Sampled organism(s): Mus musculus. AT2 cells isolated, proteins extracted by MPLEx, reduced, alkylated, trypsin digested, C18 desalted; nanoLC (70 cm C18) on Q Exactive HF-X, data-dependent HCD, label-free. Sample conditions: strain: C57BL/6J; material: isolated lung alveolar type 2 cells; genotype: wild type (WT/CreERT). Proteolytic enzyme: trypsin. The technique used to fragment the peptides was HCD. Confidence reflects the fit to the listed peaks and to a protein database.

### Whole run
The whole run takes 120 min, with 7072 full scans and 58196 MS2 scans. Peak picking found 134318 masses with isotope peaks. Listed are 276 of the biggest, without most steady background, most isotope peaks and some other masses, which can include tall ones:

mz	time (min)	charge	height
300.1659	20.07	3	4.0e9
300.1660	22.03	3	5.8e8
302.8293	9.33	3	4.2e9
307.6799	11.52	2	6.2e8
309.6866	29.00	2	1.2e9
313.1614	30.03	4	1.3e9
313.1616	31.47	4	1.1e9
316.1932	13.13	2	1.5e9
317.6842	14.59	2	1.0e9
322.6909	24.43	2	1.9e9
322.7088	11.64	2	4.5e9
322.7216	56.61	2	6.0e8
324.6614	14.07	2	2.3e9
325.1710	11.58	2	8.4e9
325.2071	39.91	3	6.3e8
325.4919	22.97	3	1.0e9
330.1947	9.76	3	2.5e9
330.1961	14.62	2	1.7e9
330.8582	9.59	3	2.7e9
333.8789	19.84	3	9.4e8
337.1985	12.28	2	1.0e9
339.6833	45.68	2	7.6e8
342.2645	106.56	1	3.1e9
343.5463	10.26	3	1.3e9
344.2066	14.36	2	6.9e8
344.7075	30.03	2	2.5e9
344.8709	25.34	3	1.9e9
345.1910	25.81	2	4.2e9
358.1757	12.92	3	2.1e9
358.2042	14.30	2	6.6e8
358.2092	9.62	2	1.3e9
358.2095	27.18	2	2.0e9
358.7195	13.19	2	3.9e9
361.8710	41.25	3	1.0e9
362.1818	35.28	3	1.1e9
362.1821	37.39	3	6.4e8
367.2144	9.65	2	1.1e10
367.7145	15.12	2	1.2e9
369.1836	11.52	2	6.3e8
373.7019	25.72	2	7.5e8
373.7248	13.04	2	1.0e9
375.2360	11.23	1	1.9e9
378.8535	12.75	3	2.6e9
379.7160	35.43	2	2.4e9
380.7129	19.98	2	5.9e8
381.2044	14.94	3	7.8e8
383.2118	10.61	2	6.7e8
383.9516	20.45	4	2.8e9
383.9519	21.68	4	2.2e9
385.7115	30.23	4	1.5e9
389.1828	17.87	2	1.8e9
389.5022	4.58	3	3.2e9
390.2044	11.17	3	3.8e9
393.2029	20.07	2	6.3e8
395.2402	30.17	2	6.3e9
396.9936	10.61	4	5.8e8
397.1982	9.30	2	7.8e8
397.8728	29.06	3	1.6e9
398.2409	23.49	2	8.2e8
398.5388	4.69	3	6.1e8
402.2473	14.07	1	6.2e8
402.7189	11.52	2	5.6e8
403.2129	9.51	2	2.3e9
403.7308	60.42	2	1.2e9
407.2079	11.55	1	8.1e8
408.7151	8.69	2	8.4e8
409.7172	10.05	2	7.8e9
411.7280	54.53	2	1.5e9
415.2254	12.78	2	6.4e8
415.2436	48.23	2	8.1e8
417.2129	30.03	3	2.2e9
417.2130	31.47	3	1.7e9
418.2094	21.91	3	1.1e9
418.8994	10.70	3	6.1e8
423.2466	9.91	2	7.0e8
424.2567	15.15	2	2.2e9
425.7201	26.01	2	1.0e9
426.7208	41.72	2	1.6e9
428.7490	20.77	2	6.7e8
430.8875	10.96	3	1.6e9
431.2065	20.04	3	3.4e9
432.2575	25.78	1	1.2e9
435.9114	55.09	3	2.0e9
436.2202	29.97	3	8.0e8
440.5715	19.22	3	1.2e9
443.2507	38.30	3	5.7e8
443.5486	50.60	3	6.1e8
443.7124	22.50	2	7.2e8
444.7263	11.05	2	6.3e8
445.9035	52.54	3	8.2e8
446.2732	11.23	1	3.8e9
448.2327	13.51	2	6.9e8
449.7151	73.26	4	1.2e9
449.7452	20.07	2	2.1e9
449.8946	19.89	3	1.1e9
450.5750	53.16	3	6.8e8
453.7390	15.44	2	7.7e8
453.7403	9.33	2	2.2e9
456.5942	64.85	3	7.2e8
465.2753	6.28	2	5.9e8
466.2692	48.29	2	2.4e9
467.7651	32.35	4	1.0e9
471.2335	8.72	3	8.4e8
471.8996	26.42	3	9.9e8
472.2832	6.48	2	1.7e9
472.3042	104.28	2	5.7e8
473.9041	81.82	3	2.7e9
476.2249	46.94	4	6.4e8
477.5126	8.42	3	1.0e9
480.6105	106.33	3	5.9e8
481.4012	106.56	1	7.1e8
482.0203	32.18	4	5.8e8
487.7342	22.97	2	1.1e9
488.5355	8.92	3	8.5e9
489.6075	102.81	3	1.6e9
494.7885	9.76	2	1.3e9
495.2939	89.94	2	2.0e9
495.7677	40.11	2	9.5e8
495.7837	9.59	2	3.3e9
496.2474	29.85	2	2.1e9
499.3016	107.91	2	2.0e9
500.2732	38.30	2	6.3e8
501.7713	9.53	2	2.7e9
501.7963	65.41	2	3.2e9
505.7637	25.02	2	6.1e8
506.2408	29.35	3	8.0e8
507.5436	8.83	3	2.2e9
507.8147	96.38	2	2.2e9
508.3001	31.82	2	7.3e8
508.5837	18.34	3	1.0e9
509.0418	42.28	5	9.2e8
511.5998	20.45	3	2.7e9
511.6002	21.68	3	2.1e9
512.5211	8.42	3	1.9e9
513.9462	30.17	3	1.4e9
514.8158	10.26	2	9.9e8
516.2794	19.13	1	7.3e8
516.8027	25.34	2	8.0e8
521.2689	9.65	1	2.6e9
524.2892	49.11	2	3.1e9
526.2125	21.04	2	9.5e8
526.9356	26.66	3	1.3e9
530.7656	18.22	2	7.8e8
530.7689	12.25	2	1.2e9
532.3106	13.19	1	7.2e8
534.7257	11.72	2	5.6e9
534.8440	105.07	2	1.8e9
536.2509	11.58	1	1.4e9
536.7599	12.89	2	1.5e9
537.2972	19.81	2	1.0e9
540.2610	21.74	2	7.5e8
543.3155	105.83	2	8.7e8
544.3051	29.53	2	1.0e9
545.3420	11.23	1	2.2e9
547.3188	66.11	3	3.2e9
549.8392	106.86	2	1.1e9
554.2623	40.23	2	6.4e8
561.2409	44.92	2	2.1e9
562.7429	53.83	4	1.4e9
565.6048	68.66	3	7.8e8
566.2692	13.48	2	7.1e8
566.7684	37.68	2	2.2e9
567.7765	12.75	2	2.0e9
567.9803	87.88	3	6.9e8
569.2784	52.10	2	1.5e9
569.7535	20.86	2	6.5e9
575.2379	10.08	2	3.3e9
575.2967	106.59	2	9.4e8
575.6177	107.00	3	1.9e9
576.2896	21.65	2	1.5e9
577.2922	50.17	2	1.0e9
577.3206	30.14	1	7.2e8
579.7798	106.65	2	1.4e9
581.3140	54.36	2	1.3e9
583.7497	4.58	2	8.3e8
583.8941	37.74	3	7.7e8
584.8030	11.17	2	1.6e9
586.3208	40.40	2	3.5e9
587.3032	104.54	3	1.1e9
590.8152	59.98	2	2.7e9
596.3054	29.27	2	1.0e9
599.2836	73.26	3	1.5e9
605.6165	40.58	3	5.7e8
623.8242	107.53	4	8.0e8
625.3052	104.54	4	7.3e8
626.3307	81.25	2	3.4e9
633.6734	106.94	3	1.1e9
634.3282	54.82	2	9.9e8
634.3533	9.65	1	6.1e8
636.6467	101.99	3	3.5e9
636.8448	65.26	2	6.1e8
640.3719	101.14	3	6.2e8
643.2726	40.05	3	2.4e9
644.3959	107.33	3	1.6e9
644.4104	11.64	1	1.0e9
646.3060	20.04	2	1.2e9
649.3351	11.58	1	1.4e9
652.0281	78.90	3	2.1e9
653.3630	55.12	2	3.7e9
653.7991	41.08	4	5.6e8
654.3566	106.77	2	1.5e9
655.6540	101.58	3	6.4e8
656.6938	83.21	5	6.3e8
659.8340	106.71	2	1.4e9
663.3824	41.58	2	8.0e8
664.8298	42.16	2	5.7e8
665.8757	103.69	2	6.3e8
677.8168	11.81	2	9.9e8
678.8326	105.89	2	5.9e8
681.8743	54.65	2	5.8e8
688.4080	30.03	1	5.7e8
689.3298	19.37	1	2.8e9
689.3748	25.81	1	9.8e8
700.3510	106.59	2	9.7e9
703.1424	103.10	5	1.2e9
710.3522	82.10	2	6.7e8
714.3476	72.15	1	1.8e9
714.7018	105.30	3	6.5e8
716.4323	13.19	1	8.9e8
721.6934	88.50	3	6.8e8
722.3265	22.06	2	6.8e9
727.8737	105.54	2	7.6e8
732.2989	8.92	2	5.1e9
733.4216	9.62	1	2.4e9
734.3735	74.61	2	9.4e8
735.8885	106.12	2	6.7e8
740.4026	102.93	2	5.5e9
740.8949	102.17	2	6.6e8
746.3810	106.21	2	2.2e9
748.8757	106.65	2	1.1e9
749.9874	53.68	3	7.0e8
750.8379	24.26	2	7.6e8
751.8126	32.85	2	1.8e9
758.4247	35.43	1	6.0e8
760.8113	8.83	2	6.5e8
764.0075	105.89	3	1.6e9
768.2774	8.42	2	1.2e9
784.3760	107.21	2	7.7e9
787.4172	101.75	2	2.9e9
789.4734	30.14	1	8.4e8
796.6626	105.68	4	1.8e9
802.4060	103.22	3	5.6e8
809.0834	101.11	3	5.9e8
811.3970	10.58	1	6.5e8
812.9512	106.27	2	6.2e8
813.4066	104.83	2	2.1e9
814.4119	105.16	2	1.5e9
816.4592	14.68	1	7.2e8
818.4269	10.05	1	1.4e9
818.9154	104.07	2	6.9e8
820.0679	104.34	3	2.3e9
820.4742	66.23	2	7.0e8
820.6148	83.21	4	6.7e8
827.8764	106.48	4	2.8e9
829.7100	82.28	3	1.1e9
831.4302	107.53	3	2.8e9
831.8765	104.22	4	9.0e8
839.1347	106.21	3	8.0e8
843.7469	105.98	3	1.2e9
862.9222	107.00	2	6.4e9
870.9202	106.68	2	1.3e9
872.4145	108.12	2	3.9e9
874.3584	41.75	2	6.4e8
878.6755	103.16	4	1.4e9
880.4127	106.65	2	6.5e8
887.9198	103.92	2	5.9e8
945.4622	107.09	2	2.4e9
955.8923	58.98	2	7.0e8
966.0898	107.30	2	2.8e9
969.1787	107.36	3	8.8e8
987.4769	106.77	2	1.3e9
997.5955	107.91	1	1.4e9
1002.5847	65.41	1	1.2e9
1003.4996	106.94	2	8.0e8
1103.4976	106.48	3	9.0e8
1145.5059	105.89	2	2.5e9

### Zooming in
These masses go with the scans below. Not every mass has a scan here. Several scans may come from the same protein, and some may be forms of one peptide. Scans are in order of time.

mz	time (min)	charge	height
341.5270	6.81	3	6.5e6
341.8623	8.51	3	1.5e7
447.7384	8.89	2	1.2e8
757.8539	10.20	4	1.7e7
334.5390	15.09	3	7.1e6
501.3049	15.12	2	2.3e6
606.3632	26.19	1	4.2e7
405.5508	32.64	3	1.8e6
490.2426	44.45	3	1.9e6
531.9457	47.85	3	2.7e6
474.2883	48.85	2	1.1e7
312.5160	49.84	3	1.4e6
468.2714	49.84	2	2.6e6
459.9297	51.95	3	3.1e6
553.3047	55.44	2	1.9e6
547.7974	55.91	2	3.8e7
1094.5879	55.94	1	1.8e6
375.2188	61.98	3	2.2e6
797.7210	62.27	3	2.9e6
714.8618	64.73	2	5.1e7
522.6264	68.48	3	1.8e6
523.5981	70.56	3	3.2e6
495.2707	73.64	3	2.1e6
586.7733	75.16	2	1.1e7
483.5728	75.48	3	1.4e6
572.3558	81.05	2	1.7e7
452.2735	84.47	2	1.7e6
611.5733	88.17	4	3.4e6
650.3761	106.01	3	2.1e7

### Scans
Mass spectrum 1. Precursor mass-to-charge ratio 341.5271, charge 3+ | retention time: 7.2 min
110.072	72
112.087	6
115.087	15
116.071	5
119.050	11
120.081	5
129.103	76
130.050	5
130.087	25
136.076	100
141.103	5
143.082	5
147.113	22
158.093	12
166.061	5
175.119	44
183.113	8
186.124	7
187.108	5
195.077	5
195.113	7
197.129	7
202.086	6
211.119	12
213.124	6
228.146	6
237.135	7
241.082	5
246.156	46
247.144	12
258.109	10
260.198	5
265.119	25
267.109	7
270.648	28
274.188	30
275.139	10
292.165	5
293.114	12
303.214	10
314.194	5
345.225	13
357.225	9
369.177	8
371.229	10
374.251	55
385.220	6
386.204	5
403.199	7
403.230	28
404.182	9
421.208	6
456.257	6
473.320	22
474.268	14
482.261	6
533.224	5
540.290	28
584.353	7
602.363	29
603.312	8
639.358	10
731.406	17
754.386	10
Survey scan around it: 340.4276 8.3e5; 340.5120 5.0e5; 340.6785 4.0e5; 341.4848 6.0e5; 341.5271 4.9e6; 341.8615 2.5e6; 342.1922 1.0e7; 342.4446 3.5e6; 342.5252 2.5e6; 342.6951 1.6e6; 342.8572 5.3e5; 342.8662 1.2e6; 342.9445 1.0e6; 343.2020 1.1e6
Suggested sequence: KYEEVARK (confidence 99%)
Ion assignments:
147.113  y1
303.214  y2
374.251  y3
473.320  y4
602.363  y5
731.406  y6
292.165  b2
421.208  b3
129.103  y1-H2O
130.087  y1-NH3
357.225  y3-NH3
584.353  y5-H2O
275.139  b2-NH3
403.199  b3-H2O
404.182  b3-NH3
533.224  b4-NH3
456.257  internal-EVAR
112.087  imm(R-NH3)
136.076  imm(Y)
Looks chimeric with: KAADVHEVR, 3+, precursor 342.19. Ions: y1 175.119, y2 274.188, b4 386.204, y3 403.230, y4 540.290, y5 639.358, y6 754.386

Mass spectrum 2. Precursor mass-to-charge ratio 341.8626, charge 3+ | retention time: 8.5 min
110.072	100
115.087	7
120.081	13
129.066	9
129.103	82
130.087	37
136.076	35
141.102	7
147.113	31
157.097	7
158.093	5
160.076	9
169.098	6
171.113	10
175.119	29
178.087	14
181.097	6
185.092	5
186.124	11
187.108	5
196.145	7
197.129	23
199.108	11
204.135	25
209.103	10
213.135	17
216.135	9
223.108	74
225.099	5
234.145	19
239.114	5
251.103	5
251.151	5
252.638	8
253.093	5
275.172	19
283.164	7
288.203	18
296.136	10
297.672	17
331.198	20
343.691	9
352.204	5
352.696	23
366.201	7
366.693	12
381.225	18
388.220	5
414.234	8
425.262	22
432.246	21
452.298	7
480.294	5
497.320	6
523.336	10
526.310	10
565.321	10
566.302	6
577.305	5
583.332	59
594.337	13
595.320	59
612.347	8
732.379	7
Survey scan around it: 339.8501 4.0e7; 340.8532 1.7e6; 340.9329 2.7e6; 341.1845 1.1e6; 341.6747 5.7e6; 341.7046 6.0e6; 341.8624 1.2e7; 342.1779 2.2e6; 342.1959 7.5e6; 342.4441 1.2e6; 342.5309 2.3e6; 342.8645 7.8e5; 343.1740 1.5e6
Suggested sequence: QIRVDHAGK (confidence 99%)
Ion assignments:
147.113  y1
204.135  y2
275.172  y3
497.320  b4
612.347  b5
129.103  y1-H2O
130.087  y1-NH3
186.124  y2-H2O
187.108  y2-NH3
381.225  b3-NH3
480.294  b4-NH3
594.337  b5-H2O
595.320  b5-NH3
297.672  b5-H2O^2+
732.379  b6-NH3
366.201  b6-H2O^2+
366.693  b6-NH3^2+
110.072  imm(H)

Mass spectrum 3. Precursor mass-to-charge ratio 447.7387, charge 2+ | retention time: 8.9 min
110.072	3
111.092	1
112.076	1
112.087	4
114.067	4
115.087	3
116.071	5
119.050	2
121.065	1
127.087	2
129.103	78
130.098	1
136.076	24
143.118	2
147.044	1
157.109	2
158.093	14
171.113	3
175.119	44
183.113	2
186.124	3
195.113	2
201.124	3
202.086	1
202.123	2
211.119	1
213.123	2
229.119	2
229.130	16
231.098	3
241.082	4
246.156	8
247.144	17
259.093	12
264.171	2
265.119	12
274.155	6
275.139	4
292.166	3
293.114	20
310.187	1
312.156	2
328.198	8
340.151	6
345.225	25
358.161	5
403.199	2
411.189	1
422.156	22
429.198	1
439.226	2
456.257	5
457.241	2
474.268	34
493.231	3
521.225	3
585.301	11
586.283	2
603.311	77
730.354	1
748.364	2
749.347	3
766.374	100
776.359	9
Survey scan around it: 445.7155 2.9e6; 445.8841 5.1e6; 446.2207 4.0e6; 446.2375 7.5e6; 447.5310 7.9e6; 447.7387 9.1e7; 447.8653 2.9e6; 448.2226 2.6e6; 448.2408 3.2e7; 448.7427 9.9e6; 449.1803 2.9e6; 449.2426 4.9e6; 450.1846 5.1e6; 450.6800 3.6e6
Relative to scan 1, this peptide measures about 128.10 Da lighter. The peaks in common include that scan's b2. Moved by the same mass: that scan's y2 to 175.119 (y1 here), y3 to 246.156 (y2 here), y4 to 345.225 (y3 here), y5 to 474.268 (y4 here), y6 to 603.311 (y5 here).
Suggested sequence: KYEEVAR (confidence 99%)
Ion assignments:
175.119  y1
246.156  y2
345.225  y3
474.268  y4
603.311  y5
766.374  y6
292.166  b2
157.109  y1-H2O
158.093  y1-NH3
229.130  y2-NH3
328.198  y3-NH3
456.257  y4-H2O
457.241  y4-NH3
585.301  y5-H2O
586.283  y5-NH3
748.364  y6-H2O
749.347  y6-NH3
274.155  b2-H2O
275.139  b2-NH3
403.199  b3-H2O
264.171  a2
439.226  prec-NH3^2+
143.118  internal-VA-CO
171.113  internal-VA
201.124  internal-EV-CO
229.119  internal-EV
231.098  internal-EE-CO
241.082  internal-EE-H2O
259.093  internal-EE
265.119  internal-YE-CO
293.114  internal-YE
340.151  internal-EEV-H2O
358.161  internal-EEV
422.156  internal-YEE
429.198  internal-EEVA
521.225  internal-YEEV
112.087  imm(R-NH3)
136.076  imm(Y)

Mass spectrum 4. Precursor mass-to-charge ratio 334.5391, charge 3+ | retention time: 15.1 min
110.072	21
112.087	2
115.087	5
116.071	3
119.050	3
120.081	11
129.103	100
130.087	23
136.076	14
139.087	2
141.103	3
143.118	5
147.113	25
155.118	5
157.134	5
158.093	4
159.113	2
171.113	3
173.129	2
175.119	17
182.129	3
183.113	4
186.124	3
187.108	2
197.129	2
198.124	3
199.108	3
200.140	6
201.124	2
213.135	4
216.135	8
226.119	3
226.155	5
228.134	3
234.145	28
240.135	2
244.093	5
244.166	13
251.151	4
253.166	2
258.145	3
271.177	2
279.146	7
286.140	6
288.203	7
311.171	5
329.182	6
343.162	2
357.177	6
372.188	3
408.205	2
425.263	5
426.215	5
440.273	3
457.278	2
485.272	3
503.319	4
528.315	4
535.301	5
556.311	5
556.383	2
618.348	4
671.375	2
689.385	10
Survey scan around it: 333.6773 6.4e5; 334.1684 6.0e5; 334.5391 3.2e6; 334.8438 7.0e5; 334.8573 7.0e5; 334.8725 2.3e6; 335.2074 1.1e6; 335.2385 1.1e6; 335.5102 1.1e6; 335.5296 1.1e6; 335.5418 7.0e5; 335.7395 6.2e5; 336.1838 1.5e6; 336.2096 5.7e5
Suggested sequence: LAKADGIVSK (confidence 99%)
Ion assignments:
147.113  y1
234.145  y2
503.319  y5
618.348  y6
689.385  y7
556.311  b6
129.103  y1-H2O
130.087  y1-NH3
216.135  y2-H2O
671.375  y7-H2O
157.134  a2
528.315  a6
244.093  internal-ADG
271.177  internal-AKA
286.140  internal-DGI
357.177  internal-ADGI
372.188  internal-KADG

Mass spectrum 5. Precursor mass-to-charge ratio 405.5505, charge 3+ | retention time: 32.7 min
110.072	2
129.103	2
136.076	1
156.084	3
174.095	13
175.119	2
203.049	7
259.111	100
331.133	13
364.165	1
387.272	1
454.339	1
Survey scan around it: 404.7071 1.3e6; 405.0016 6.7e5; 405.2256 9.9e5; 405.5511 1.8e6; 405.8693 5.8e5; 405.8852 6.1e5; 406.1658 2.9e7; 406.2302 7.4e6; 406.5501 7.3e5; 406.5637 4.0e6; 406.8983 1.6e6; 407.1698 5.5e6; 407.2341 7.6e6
Suggested sequence: HSVIGSSC[+57.0215]VIR (confidence 60%)
Ion assignments:
175.119  y1
387.272  y3
110.072  imm(H)

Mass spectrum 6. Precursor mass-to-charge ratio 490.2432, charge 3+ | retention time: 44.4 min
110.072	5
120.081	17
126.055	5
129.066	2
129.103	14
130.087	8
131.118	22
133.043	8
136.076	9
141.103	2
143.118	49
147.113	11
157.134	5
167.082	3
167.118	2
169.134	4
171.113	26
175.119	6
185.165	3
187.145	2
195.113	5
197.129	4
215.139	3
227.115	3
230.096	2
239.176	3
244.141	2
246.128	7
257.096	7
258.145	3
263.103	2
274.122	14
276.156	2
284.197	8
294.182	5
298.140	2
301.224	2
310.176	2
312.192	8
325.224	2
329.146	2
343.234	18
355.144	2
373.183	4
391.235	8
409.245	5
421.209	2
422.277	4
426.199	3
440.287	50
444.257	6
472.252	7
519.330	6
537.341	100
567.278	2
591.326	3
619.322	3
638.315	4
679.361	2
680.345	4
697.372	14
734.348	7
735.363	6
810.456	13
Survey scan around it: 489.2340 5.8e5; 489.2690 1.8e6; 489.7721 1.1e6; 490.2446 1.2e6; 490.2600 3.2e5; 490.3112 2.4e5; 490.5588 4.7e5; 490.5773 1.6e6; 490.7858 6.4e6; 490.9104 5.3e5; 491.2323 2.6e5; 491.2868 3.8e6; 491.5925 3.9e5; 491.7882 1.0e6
Suggested sequence: SREVFDPAEQYK (confidence 99%)
Ion assignments:
147.113  y1
310.176  y2
567.278  y4
638.315  y5
735.363  y6
244.141  b2
373.183  b3
472.252  b4
619.322  b5
734.348  b6
129.103  y1-H2O
130.087  y1-NH3
421.209  y3-NH3
227.115  b2-NH3
444.257  a4
591.326  a5
120.081  imm(F)
136.076  imm(Y)
Looks chimeric with: AVLC[+57.0215]PPPVK, 2+, precursor 490.79. Ions: b2 171.113, b3 284.197, y3 343.234, y4 440.287, y5 537.341, y6 697.372, y7 810.456

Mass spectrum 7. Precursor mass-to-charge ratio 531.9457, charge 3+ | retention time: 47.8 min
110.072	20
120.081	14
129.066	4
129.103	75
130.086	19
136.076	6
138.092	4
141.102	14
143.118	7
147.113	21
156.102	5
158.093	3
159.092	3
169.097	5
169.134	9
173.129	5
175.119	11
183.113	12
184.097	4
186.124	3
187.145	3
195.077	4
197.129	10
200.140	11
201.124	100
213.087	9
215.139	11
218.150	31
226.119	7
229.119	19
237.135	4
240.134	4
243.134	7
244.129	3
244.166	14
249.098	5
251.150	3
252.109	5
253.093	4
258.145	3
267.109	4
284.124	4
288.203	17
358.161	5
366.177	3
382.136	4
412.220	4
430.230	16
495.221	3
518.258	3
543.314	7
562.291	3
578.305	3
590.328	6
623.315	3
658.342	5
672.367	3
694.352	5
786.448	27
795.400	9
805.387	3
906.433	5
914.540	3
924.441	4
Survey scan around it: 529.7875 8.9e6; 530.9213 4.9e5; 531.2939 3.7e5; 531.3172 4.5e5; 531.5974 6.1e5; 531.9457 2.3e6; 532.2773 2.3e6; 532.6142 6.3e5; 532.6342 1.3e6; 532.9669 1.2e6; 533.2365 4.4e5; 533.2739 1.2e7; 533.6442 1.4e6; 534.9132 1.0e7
Suggested sequence: DLEIAKEHDLPDAK (confidence 99%)
Ion assignments:
147.113  y1
218.150  y2
430.230  y4
543.314  y5
658.342  y6
795.400  y7
924.441  y8
562.291  y10^2+
229.119  b2
358.161  b3
129.103  y1-H2O
130.086  y1-NH3
200.140  y2-H2O
412.220  y4-H2O
906.433  y8-H2O
518.258  y9-NH3^2+
201.124  a2
213.087  internal-PD
215.139  internal-LE-CO
240.134  internal-KE-H2O
243.134  internal-LE
249.098  internal-EH-H2O
253.093  internal-HD
258.145  internal-KE
267.109  internal-EH
284.124  internal-PDA
366.177  internal-HDL
382.136  internal-EHD
495.221  internal-EHDL
110.072  imm(H)

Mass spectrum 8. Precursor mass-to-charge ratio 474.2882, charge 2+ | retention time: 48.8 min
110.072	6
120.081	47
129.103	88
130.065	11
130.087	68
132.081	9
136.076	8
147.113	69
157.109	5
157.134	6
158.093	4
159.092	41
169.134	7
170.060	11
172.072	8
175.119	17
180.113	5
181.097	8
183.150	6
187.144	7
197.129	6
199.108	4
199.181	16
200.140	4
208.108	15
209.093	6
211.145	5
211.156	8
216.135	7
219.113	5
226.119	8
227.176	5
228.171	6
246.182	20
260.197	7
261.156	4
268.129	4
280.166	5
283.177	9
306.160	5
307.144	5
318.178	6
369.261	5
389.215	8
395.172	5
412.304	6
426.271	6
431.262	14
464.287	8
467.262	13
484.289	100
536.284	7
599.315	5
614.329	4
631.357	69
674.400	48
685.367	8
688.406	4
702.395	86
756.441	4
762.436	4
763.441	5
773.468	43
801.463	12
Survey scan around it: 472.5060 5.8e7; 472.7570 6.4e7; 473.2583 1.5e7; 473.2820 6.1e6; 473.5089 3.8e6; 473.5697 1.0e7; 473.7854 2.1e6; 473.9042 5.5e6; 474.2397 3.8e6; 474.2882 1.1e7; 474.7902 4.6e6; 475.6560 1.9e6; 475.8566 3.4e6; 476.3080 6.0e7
Suggested sequence: RVIDFAVK (confidence 99%)
Ion assignments:
147.113  y1
246.182  y2
464.287  y4
369.261  b3
484.289  b4
631.357  b5
702.395  b6
801.463  b7
129.103  y1-H2O
130.087  y1-NH3
228.171  y2-H2O
467.262  b4-NH3
614.329  b5-NH3
685.367  b6-NH3
674.400  a6
773.468  a7
219.113  internal-FA
120.081  imm(F)

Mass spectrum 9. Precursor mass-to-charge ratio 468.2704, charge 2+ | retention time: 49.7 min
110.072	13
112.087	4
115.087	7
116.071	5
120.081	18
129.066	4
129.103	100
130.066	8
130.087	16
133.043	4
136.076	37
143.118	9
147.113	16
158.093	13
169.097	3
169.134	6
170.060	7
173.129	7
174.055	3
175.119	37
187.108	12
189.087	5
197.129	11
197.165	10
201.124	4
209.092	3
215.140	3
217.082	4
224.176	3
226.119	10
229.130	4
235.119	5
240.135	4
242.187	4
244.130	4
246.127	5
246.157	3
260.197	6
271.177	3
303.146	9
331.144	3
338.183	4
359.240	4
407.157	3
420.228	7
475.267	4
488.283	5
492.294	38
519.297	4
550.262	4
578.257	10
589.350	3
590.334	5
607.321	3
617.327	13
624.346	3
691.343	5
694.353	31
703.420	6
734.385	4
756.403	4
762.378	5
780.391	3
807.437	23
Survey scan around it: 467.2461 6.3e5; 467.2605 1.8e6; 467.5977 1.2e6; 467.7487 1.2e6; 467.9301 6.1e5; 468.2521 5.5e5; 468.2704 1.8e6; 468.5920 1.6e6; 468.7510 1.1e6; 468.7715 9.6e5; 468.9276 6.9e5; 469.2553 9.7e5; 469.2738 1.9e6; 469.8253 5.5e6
Suggested sequence: KLSDFGIR (confidence 99%)
Ion assignments:
175.119  y1
492.294  y4
607.321  y5
694.353  y6
807.437  y7
242.187  b2
158.093  y1-NH3
271.177  y2-NH3
475.267  y4-NH3
224.176  b2-H2O
407.157  internal-SDFG
112.087  imm(R-NH3)
120.081  imm(F)

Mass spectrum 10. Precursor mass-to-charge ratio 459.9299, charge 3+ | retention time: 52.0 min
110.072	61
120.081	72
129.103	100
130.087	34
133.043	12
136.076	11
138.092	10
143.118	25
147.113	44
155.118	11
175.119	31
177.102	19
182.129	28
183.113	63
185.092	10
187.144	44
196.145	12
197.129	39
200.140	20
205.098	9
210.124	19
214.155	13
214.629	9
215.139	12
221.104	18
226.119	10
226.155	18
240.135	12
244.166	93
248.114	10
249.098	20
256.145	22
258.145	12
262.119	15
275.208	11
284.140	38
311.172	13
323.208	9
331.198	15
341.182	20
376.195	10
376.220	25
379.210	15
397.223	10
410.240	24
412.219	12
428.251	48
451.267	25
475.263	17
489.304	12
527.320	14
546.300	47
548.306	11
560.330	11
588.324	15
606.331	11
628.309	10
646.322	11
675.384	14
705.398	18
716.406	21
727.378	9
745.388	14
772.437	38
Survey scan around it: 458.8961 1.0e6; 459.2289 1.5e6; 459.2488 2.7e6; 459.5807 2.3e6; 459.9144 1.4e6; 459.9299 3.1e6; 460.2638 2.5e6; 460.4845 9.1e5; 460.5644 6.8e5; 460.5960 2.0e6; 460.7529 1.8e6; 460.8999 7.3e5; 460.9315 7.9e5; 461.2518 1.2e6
Suggested sequence: QVLQHPWITQK (confidence 99%)
Ion assignments:
147.113  y1
138.092  y2^2+
376.220  y3
489.304  y4
675.384  y5
772.437  y6
606.331  b5
129.103  y1-H2O
130.087  y1-NH3
258.145  y2-NH3
210.124  b2-H2O
323.208  b3-H2O
451.267  b4-H2O
588.324  b5-H2O
200.140  a2
379.210  internal-LQH
397.223  internal-PWI
110.072  imm(H)
Looks chimeric with: GFGIAVSGGR, 2+, precursor 460.75. Ions: y1 175.119, b2 205.098, b3 262.119, y4 376.195, y5 475.263, y6 546.300, y8 716.406

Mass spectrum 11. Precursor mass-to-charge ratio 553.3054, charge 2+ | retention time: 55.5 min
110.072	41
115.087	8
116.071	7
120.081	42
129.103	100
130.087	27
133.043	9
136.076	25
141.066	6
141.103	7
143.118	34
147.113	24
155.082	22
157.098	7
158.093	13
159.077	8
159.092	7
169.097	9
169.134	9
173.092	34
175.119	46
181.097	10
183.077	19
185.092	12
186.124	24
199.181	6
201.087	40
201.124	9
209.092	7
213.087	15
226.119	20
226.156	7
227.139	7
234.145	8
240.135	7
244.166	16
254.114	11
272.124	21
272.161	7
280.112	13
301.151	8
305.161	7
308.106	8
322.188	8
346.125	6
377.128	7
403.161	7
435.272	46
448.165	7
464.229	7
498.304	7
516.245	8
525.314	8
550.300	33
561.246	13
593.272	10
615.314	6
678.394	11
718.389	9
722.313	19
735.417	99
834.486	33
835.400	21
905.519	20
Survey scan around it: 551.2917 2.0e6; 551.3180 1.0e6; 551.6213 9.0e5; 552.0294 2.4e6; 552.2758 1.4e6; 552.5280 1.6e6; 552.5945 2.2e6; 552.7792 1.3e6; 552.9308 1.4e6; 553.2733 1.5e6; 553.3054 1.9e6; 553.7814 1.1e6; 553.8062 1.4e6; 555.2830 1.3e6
Suggested sequence: EAAVGKDLFR (confidence 99%)
Ion assignments:
175.119  y1
322.188  y2
435.272  y3
550.300  y4
678.394  y5
735.417  y6
834.486  y7
905.519  y8
201.087  b2
272.124  b3
158.093  y1-NH3
305.161  y2-NH3
718.389  y6-NH3
183.077  b2-H2O
254.114  b3-H2O
173.092  a2
129.103  internal-VG-CO
157.098  internal-VG
186.124  internal-GK
301.151  internal-GKD
120.081  imm(F)

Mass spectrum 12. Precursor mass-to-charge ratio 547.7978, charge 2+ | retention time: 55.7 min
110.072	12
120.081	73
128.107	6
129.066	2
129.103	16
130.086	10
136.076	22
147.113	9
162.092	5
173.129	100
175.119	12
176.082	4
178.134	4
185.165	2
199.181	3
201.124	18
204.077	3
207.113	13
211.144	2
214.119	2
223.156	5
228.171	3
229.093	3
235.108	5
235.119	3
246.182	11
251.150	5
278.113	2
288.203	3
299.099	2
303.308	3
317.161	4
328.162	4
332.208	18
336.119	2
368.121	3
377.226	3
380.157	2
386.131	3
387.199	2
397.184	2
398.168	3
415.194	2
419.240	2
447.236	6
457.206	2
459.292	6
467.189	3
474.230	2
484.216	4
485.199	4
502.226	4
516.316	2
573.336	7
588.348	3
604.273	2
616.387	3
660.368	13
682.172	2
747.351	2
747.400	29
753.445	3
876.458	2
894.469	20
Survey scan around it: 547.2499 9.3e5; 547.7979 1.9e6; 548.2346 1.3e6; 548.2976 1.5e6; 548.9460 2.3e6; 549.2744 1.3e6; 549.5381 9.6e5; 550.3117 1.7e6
Suggested sequence: SLFSSNGGVVK (confidence 99%)
Ion assignments:
147.113  y1
246.182  y2
459.292  y5
573.336  y6
660.368  y7
747.400  y8
894.469  y9
201.124  b2
129.103  y1-H2O
130.086  y1-NH3
228.171  y2-H2O
876.458  y9-H2O
173.129  a2
207.113  internal-FS-CO
214.119  internal-GGV
229.093  internal-NGG
235.108  internal-FS
328.162  internal-NGGV
120.081  imm(F)

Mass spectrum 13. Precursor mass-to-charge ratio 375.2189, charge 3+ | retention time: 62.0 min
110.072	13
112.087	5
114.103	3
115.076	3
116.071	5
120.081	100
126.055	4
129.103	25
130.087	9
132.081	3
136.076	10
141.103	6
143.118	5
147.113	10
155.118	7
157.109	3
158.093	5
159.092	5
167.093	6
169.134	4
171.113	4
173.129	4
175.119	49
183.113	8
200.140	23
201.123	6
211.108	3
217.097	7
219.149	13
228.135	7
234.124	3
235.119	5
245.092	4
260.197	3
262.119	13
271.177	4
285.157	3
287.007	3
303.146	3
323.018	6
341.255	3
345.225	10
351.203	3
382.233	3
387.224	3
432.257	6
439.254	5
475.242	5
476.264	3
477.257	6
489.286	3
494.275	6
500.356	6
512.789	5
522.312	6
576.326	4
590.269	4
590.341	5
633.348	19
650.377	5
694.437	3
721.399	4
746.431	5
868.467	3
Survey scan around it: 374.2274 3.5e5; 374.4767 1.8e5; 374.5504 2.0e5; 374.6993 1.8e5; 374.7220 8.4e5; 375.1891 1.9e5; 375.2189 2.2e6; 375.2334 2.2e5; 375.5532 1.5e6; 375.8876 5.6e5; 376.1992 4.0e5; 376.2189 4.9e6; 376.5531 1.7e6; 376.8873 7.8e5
Suggested sequence: VFNLGVYRR (confidence 98%)
Ion assignments:
175.119  y1
650.377  y5
382.233  y6^2+
439.254  y7^2+
512.789  y8^2+
157.109  y1-H2O
158.093  y1-NH3
477.257  y3-NH3
576.326  y4-NH3
633.348  y5-NH3
746.431  y6-NH3
219.149  a2
143.118  internal-LG-CO
171.113  internal-LG
200.140  internal-NL-CO
228.135  internal-NL
234.124  internal-FN-CO
262.119  internal-FN
285.157  internal-NLG
476.264  internal-GVYR
112.087  imm(R-NH3)
120.081  imm(F)
136.076  imm(Y)

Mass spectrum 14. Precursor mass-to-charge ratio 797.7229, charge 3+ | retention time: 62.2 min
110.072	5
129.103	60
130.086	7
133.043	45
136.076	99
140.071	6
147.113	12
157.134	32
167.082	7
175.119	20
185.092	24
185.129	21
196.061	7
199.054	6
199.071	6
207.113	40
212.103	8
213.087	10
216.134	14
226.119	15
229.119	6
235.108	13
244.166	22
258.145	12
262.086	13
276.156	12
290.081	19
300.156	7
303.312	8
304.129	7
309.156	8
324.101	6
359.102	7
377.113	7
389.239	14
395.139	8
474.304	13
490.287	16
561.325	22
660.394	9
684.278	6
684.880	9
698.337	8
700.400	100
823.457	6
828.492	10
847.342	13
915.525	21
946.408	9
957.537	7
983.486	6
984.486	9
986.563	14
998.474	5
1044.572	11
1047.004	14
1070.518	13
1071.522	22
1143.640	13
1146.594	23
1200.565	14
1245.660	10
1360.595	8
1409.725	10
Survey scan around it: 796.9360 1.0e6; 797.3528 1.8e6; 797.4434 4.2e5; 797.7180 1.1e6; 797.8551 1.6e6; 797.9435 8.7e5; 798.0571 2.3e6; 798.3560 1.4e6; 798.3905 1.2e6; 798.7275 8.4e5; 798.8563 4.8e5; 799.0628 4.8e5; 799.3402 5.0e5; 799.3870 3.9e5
Suggested sequence: ALDPPNTNC[+57.0215]YVC[+57.0215]ASKPEVTVR (confidence 99%)
Ion assignments:
175.119  y1
474.304  y4
700.400  y6
828.492  y7
915.525  y8
986.563  y9
1146.594  y10
1245.660  y11
185.129  b2
300.156  b3
157.134  a2
309.156  internal-PPN
684.278  internal-PPNTNC[+57.0215]
133.043  imm(C(cam))
136.076  imm(Y)

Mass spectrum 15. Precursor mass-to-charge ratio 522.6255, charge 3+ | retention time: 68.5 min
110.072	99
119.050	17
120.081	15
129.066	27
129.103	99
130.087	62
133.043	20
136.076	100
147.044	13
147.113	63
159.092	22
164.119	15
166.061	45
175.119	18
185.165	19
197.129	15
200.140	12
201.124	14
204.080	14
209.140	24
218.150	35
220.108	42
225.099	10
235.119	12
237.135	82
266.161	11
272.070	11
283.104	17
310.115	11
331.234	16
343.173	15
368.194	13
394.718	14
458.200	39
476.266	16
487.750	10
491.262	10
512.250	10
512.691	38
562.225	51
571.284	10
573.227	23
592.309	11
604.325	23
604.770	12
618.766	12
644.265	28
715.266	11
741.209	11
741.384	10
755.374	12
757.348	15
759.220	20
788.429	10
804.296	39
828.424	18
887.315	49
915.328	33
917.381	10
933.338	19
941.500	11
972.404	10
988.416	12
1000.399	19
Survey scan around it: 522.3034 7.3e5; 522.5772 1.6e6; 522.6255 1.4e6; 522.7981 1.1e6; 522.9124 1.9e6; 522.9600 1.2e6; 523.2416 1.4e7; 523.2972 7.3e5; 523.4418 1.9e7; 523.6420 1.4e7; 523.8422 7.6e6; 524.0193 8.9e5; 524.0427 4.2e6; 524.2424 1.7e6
Suggested sequence: QGNILVISHQAVMR (confidence 90%)
Ion assignments:
175.119  y1
476.266  y4
604.325  y5
741.384  y6
828.424  y7
941.500  y8
283.104  b3-NH3
110.072  imm(H)

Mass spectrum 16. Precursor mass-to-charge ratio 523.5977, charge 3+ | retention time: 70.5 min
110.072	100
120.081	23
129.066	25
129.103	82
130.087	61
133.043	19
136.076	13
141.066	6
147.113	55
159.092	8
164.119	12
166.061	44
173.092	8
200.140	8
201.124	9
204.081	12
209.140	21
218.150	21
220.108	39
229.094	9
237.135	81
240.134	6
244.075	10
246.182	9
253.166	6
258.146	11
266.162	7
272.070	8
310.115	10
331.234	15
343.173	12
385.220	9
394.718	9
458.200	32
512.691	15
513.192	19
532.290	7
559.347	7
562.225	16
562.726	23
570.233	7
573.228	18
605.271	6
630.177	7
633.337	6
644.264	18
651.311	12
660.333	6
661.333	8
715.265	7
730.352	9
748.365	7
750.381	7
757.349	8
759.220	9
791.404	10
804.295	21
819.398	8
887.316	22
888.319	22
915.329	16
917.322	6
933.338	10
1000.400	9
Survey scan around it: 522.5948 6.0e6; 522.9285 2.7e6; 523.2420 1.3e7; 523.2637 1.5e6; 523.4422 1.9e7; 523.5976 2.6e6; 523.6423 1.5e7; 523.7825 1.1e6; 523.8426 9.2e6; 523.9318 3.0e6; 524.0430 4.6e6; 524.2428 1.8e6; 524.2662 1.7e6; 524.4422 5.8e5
Suggested sequence: LRDFESAVNNFEK (confidence 99%)
Ion assignments:
147.113  y1
651.311  y5
750.381  y6
385.220  b3
532.290  b4
661.333  b5
748.365  b6
819.398  b7
129.103  y1-H2O
130.087  y1-NH3
258.146  y2-H2O
253.166  b2-NH3
730.352  b6-H2O
633.337  a5
791.404  a7
120.081  imm(F)

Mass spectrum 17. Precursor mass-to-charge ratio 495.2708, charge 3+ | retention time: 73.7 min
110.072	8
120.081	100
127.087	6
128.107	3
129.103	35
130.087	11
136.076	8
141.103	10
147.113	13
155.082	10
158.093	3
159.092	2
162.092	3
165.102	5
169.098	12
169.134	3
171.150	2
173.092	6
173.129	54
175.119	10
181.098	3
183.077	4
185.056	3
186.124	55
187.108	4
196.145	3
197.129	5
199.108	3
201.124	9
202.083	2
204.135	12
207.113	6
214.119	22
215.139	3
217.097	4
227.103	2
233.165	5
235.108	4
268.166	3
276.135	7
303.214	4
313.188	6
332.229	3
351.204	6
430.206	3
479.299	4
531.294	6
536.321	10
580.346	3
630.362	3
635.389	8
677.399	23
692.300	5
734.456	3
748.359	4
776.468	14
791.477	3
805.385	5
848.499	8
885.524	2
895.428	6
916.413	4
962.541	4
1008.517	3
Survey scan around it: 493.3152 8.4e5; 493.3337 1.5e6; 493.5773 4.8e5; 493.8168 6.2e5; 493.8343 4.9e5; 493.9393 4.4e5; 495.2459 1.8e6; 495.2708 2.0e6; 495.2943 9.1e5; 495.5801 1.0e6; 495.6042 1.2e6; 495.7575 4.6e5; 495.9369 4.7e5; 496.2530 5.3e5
Against scan 12, this peptide measures about 389.21 Da heavier. Shared peaks include that scan's b2 and y1. Moved by the same mass: that scan's y2 to 635.389 (y5 here), y5 to 848.499 (y8 here), y6 to 962.541 (y9 here).
Suggested sequence: SLFSSNGGVVK[+57.0215]GFK (confidence 70%)
Ion assignments:
147.113  y1
351.204  y3
536.321  y4
635.389  y5
734.456  y6
791.477  y7
848.499  y8
962.541  y9
201.124  b2
129.103  y1-H2O
130.087  y1-NH3
173.129  a2
214.119  internal-GGV
313.188  internal-GGVV
120.081  imm(F)

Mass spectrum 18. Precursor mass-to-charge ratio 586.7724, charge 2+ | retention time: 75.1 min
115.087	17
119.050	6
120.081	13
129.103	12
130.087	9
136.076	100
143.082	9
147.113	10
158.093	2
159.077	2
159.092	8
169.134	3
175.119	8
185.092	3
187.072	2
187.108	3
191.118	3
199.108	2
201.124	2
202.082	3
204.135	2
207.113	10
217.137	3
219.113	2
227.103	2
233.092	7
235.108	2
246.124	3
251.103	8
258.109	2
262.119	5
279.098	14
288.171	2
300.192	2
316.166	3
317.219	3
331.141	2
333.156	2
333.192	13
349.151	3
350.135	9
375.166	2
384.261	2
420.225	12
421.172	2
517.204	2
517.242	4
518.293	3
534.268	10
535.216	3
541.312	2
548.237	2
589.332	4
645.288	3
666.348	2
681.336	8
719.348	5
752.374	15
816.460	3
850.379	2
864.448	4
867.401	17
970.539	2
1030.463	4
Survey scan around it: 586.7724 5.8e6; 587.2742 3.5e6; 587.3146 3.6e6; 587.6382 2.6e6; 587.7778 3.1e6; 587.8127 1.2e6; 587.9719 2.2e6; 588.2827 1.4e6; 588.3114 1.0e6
Suggested sequence: AAYDAFNSWK (confidence 99%)
Ion assignments:
147.113  y1
333.192  y2
420.225  y3
534.268  y4
681.336  y5
752.374  y6
867.401  y7
1030.463  y8
143.082  b2
421.172  b4
129.103  y1-H2O
130.087  y1-NH3
316.166  y2-NH3
517.242  y4-NH3
850.379  y7-NH3
115.087  a2
159.077  internal-DA-CO
187.072  internal-DA
191.118  internal-AF-CO
202.082  internal-NS
207.113  internal-AY-CO
219.113  internal-AF
235.108  internal-AY
251.103  internal-YD-CO
262.119  internal-FN
279.098  internal-YD
331.141  internal-FNS-H2O
333.156  internal-AFN
349.151  internal-FNS
350.135  internal-AYD
120.081  imm(F)
136.076  imm(Y)
159.092  imm(W)

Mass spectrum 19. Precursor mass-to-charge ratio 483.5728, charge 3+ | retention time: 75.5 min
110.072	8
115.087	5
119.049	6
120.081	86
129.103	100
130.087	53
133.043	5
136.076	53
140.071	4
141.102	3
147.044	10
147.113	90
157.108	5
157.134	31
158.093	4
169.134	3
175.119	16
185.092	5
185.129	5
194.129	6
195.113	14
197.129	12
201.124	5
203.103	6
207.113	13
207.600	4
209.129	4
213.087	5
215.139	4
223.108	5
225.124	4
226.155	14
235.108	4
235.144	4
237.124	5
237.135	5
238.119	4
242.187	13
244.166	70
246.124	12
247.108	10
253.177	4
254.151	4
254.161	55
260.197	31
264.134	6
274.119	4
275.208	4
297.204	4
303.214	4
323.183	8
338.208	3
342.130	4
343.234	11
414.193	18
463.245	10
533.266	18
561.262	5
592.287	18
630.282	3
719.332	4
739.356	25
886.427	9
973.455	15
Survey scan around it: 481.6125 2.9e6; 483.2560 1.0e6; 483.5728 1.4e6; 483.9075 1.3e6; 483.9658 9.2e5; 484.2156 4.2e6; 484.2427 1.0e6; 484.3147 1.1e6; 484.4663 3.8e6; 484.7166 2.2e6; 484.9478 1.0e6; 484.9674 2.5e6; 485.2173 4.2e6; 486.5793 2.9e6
Suggested sequence: ALQYSFFEC[+57.0215]KR (confidence 99%)
Ion assignments:
175.119  y1
303.214  y2
463.245  y3
592.287  y4
739.356  y5
886.427  y6
973.455  y7
185.129  b2
157.108  y1-H2O
158.093  y1-NH3
157.134  a2
120.081  imm(F)
133.043  imm(C(cam))
136.076  imm(Y)

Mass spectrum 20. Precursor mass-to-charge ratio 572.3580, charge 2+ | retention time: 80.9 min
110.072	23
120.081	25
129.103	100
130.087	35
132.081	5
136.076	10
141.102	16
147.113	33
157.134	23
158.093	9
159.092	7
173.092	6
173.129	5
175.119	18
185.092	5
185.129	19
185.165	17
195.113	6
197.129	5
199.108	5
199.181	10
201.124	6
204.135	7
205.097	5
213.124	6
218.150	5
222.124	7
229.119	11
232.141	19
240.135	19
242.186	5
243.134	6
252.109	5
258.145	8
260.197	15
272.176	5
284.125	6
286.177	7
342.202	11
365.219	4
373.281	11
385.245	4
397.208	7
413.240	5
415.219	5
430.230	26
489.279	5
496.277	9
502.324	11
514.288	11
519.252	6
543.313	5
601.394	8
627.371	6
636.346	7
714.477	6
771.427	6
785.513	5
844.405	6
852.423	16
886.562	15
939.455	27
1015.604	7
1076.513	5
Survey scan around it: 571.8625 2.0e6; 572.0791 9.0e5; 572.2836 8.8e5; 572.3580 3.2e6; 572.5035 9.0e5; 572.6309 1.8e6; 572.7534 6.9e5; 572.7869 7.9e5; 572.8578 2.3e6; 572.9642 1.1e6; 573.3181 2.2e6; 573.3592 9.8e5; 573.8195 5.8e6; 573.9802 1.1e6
Suggested sequence: unassigned

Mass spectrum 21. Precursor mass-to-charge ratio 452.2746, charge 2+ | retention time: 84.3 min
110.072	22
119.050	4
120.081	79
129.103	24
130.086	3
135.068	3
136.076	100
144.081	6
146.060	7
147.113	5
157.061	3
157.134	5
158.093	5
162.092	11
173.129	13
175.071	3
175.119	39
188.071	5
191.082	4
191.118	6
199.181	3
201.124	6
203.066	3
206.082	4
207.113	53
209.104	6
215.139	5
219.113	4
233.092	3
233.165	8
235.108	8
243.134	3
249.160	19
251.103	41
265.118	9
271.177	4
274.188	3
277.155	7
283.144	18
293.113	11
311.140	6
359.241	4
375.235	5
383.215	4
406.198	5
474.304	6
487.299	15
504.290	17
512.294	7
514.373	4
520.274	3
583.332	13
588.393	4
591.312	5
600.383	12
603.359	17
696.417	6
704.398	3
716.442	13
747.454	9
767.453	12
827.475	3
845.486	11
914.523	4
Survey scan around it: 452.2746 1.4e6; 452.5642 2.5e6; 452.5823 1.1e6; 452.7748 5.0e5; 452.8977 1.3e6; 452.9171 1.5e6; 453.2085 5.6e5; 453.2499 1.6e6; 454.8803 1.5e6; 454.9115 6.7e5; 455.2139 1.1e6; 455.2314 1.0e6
Suggested sequence: GVFLQALR (confidence 99%)
Ion assignments:
175.119  y1
359.241  y3
487.299  y4
600.383  y5
747.454  y6
158.093  y1-NH3
271.177  y2-NH3
129.103  a2
120.081  imm(F)

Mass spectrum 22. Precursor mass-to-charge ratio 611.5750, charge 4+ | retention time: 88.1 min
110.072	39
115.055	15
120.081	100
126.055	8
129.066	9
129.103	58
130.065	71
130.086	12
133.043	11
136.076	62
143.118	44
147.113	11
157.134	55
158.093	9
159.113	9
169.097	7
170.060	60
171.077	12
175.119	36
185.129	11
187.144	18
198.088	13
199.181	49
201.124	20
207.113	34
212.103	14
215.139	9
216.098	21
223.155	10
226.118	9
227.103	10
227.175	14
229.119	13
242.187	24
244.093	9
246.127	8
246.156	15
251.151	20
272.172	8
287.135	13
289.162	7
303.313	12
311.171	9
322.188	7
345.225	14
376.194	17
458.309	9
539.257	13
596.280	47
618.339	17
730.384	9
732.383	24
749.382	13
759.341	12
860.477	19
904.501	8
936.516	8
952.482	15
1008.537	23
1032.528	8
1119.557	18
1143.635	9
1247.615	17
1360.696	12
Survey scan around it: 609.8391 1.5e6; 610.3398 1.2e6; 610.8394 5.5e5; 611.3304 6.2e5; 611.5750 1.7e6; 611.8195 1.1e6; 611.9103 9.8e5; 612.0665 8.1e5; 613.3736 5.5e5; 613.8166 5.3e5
Suggested sequence: AIQSFTNALHLQSGDKNC[+57.0215]LVAR (confidence 90%)
Ion assignments:
175.119  y1
246.156  y2
345.225  y3
458.309  y4
618.339  y5
732.383  y6
860.477  y7
1032.528  y9
1119.557  y10
1247.615  y11
1360.696  y12
749.382  y13^2+
185.129  b2
158.093  y1-NH3
157.134  a2
287.135  internal-TNA
322.188  internal-ALH
110.072  imm(H)
120.081  imm(F)
133.043  imm(C(cam))

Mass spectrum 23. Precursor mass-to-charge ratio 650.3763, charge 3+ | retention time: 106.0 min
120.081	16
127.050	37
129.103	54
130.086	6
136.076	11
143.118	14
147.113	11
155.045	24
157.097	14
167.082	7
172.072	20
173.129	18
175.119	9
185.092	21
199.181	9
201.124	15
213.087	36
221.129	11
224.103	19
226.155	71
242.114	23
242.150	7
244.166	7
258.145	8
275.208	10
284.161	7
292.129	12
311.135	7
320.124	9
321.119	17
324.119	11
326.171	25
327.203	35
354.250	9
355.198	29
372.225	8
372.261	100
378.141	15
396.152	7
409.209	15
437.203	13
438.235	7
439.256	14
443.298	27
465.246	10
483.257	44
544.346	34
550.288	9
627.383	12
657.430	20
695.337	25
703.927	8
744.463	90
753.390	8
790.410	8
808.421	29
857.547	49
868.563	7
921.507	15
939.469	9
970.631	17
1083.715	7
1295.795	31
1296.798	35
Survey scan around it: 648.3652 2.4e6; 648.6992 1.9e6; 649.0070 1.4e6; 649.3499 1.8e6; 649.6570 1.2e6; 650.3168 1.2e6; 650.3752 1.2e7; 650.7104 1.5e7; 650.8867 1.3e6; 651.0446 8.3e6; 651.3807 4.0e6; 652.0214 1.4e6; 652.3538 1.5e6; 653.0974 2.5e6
Suggested sequence: GNPSGIQPDLLISLTAPKK (confidence 99%)
Ion assignments:
147.113  y1
275.208  y2
372.261  y3
443.298  y4
544.346  y5
657.430  y6
744.463  y7
857.547  y8
970.631  y9
1083.715  y10
1295.795  y12
172.072  b2
129.103  y1-H2O
130.086  y1-NH3
354.250  y3-H2O
155.045  b2-NH3
396.152  b5-NH3
224.103  internal-PSG-H2O
242.114  internal-PSG
258.145  internal-SGI
326.171  internal-PDL
355.198  internal-PSGI
439.256  internal-PDLL
483.257  internal-PSGIQ
1296.798  y12 isotope

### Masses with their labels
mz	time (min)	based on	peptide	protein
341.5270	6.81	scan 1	KYEEVARK	Tpm1 (or a close relative)
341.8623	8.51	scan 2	QIRVDHAGK	Rbm3
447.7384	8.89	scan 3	KYEEVAR	Tpm1 (or a close relative)
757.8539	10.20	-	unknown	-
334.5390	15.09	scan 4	LAKADGIVSK	Rps21
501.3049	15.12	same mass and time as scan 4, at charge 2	LAKADGIVSK	Rps21
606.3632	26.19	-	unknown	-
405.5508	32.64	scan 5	HSVIGSSC[+57.0215]VIR (uncertain)	Eif2b3, if the peptide is right
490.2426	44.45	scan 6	SREVFDPAEQYK	Casp6
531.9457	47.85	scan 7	DLEIAKEHDLPDAK	Odad4
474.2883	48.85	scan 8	RVIDFAVK	Etfb
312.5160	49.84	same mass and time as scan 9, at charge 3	KLSDFGIR	Uba2
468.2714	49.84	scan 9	KLSDFGIR	Uba2
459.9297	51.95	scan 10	QVLQHPWITQK	Rps6ka1
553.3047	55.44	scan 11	EAAVGKDLFR	Gstt1
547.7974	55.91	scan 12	SLFSSNGGVVK	Ptbp1
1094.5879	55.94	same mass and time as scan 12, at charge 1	SLFSSNGGVVK	Ptbp1
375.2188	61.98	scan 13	VFNLGVYRR	Pfkfb2
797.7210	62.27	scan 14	ALDPPNTNC[+57.0215]YVC[+57.0215]ASKPEVTVR	Uba2
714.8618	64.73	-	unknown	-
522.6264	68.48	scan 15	QGNILVISHQAVMR	Pfkfb2
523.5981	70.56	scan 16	LRDFESAVNNFEK	Odad4
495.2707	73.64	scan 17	SLFSSNGGVVK[+57.0215]GFK (uncertain)	Ptbp1, if the peptide is right
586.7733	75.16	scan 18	AAYDAFNSWK	Aldh5a1
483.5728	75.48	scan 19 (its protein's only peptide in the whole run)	ALQYSFFEC[+57.0215]KR	Coa5 (rests on one peptide)
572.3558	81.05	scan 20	unknown	-
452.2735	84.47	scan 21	GVFLQALR	Ccdc13
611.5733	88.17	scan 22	AIQSFTNALHLQSGDKNC[+57.0215]LVAR	Odad4
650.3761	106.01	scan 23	GNPSGIQPDLLISLTAPKK	Naxe

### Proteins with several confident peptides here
- Scans 1 and 3: 2 peptides of Tropomyosin alpha-1 chain (Tpm1, P58771). These scans cover residues 161-168 of its 284 residues. Each could also come from a close relative.
- Scans 7, 16 and 22: 3 peptides of Outer dynein arm-docking complex subunit 4 (Odad4, Q9D4B2). These scans cover residues 30-51, 344-357 and 448-460 of its 624 residues.
- Scans 9 and 14: 2 peptides of SUMO-activating enzyme subunit 2 (Uba2, Q9Z1F9). These scans cover residues 431-451 and 503-510 of its 638 residues.
- Scans 13 and 15: 2 peptides of 6-phosphofructo-2-kinase/fructose-2,6-bisphosphatase 2 (Pfkfb2, P70265). These scans cover residues 74-82 and 386-399 of its 519 residues.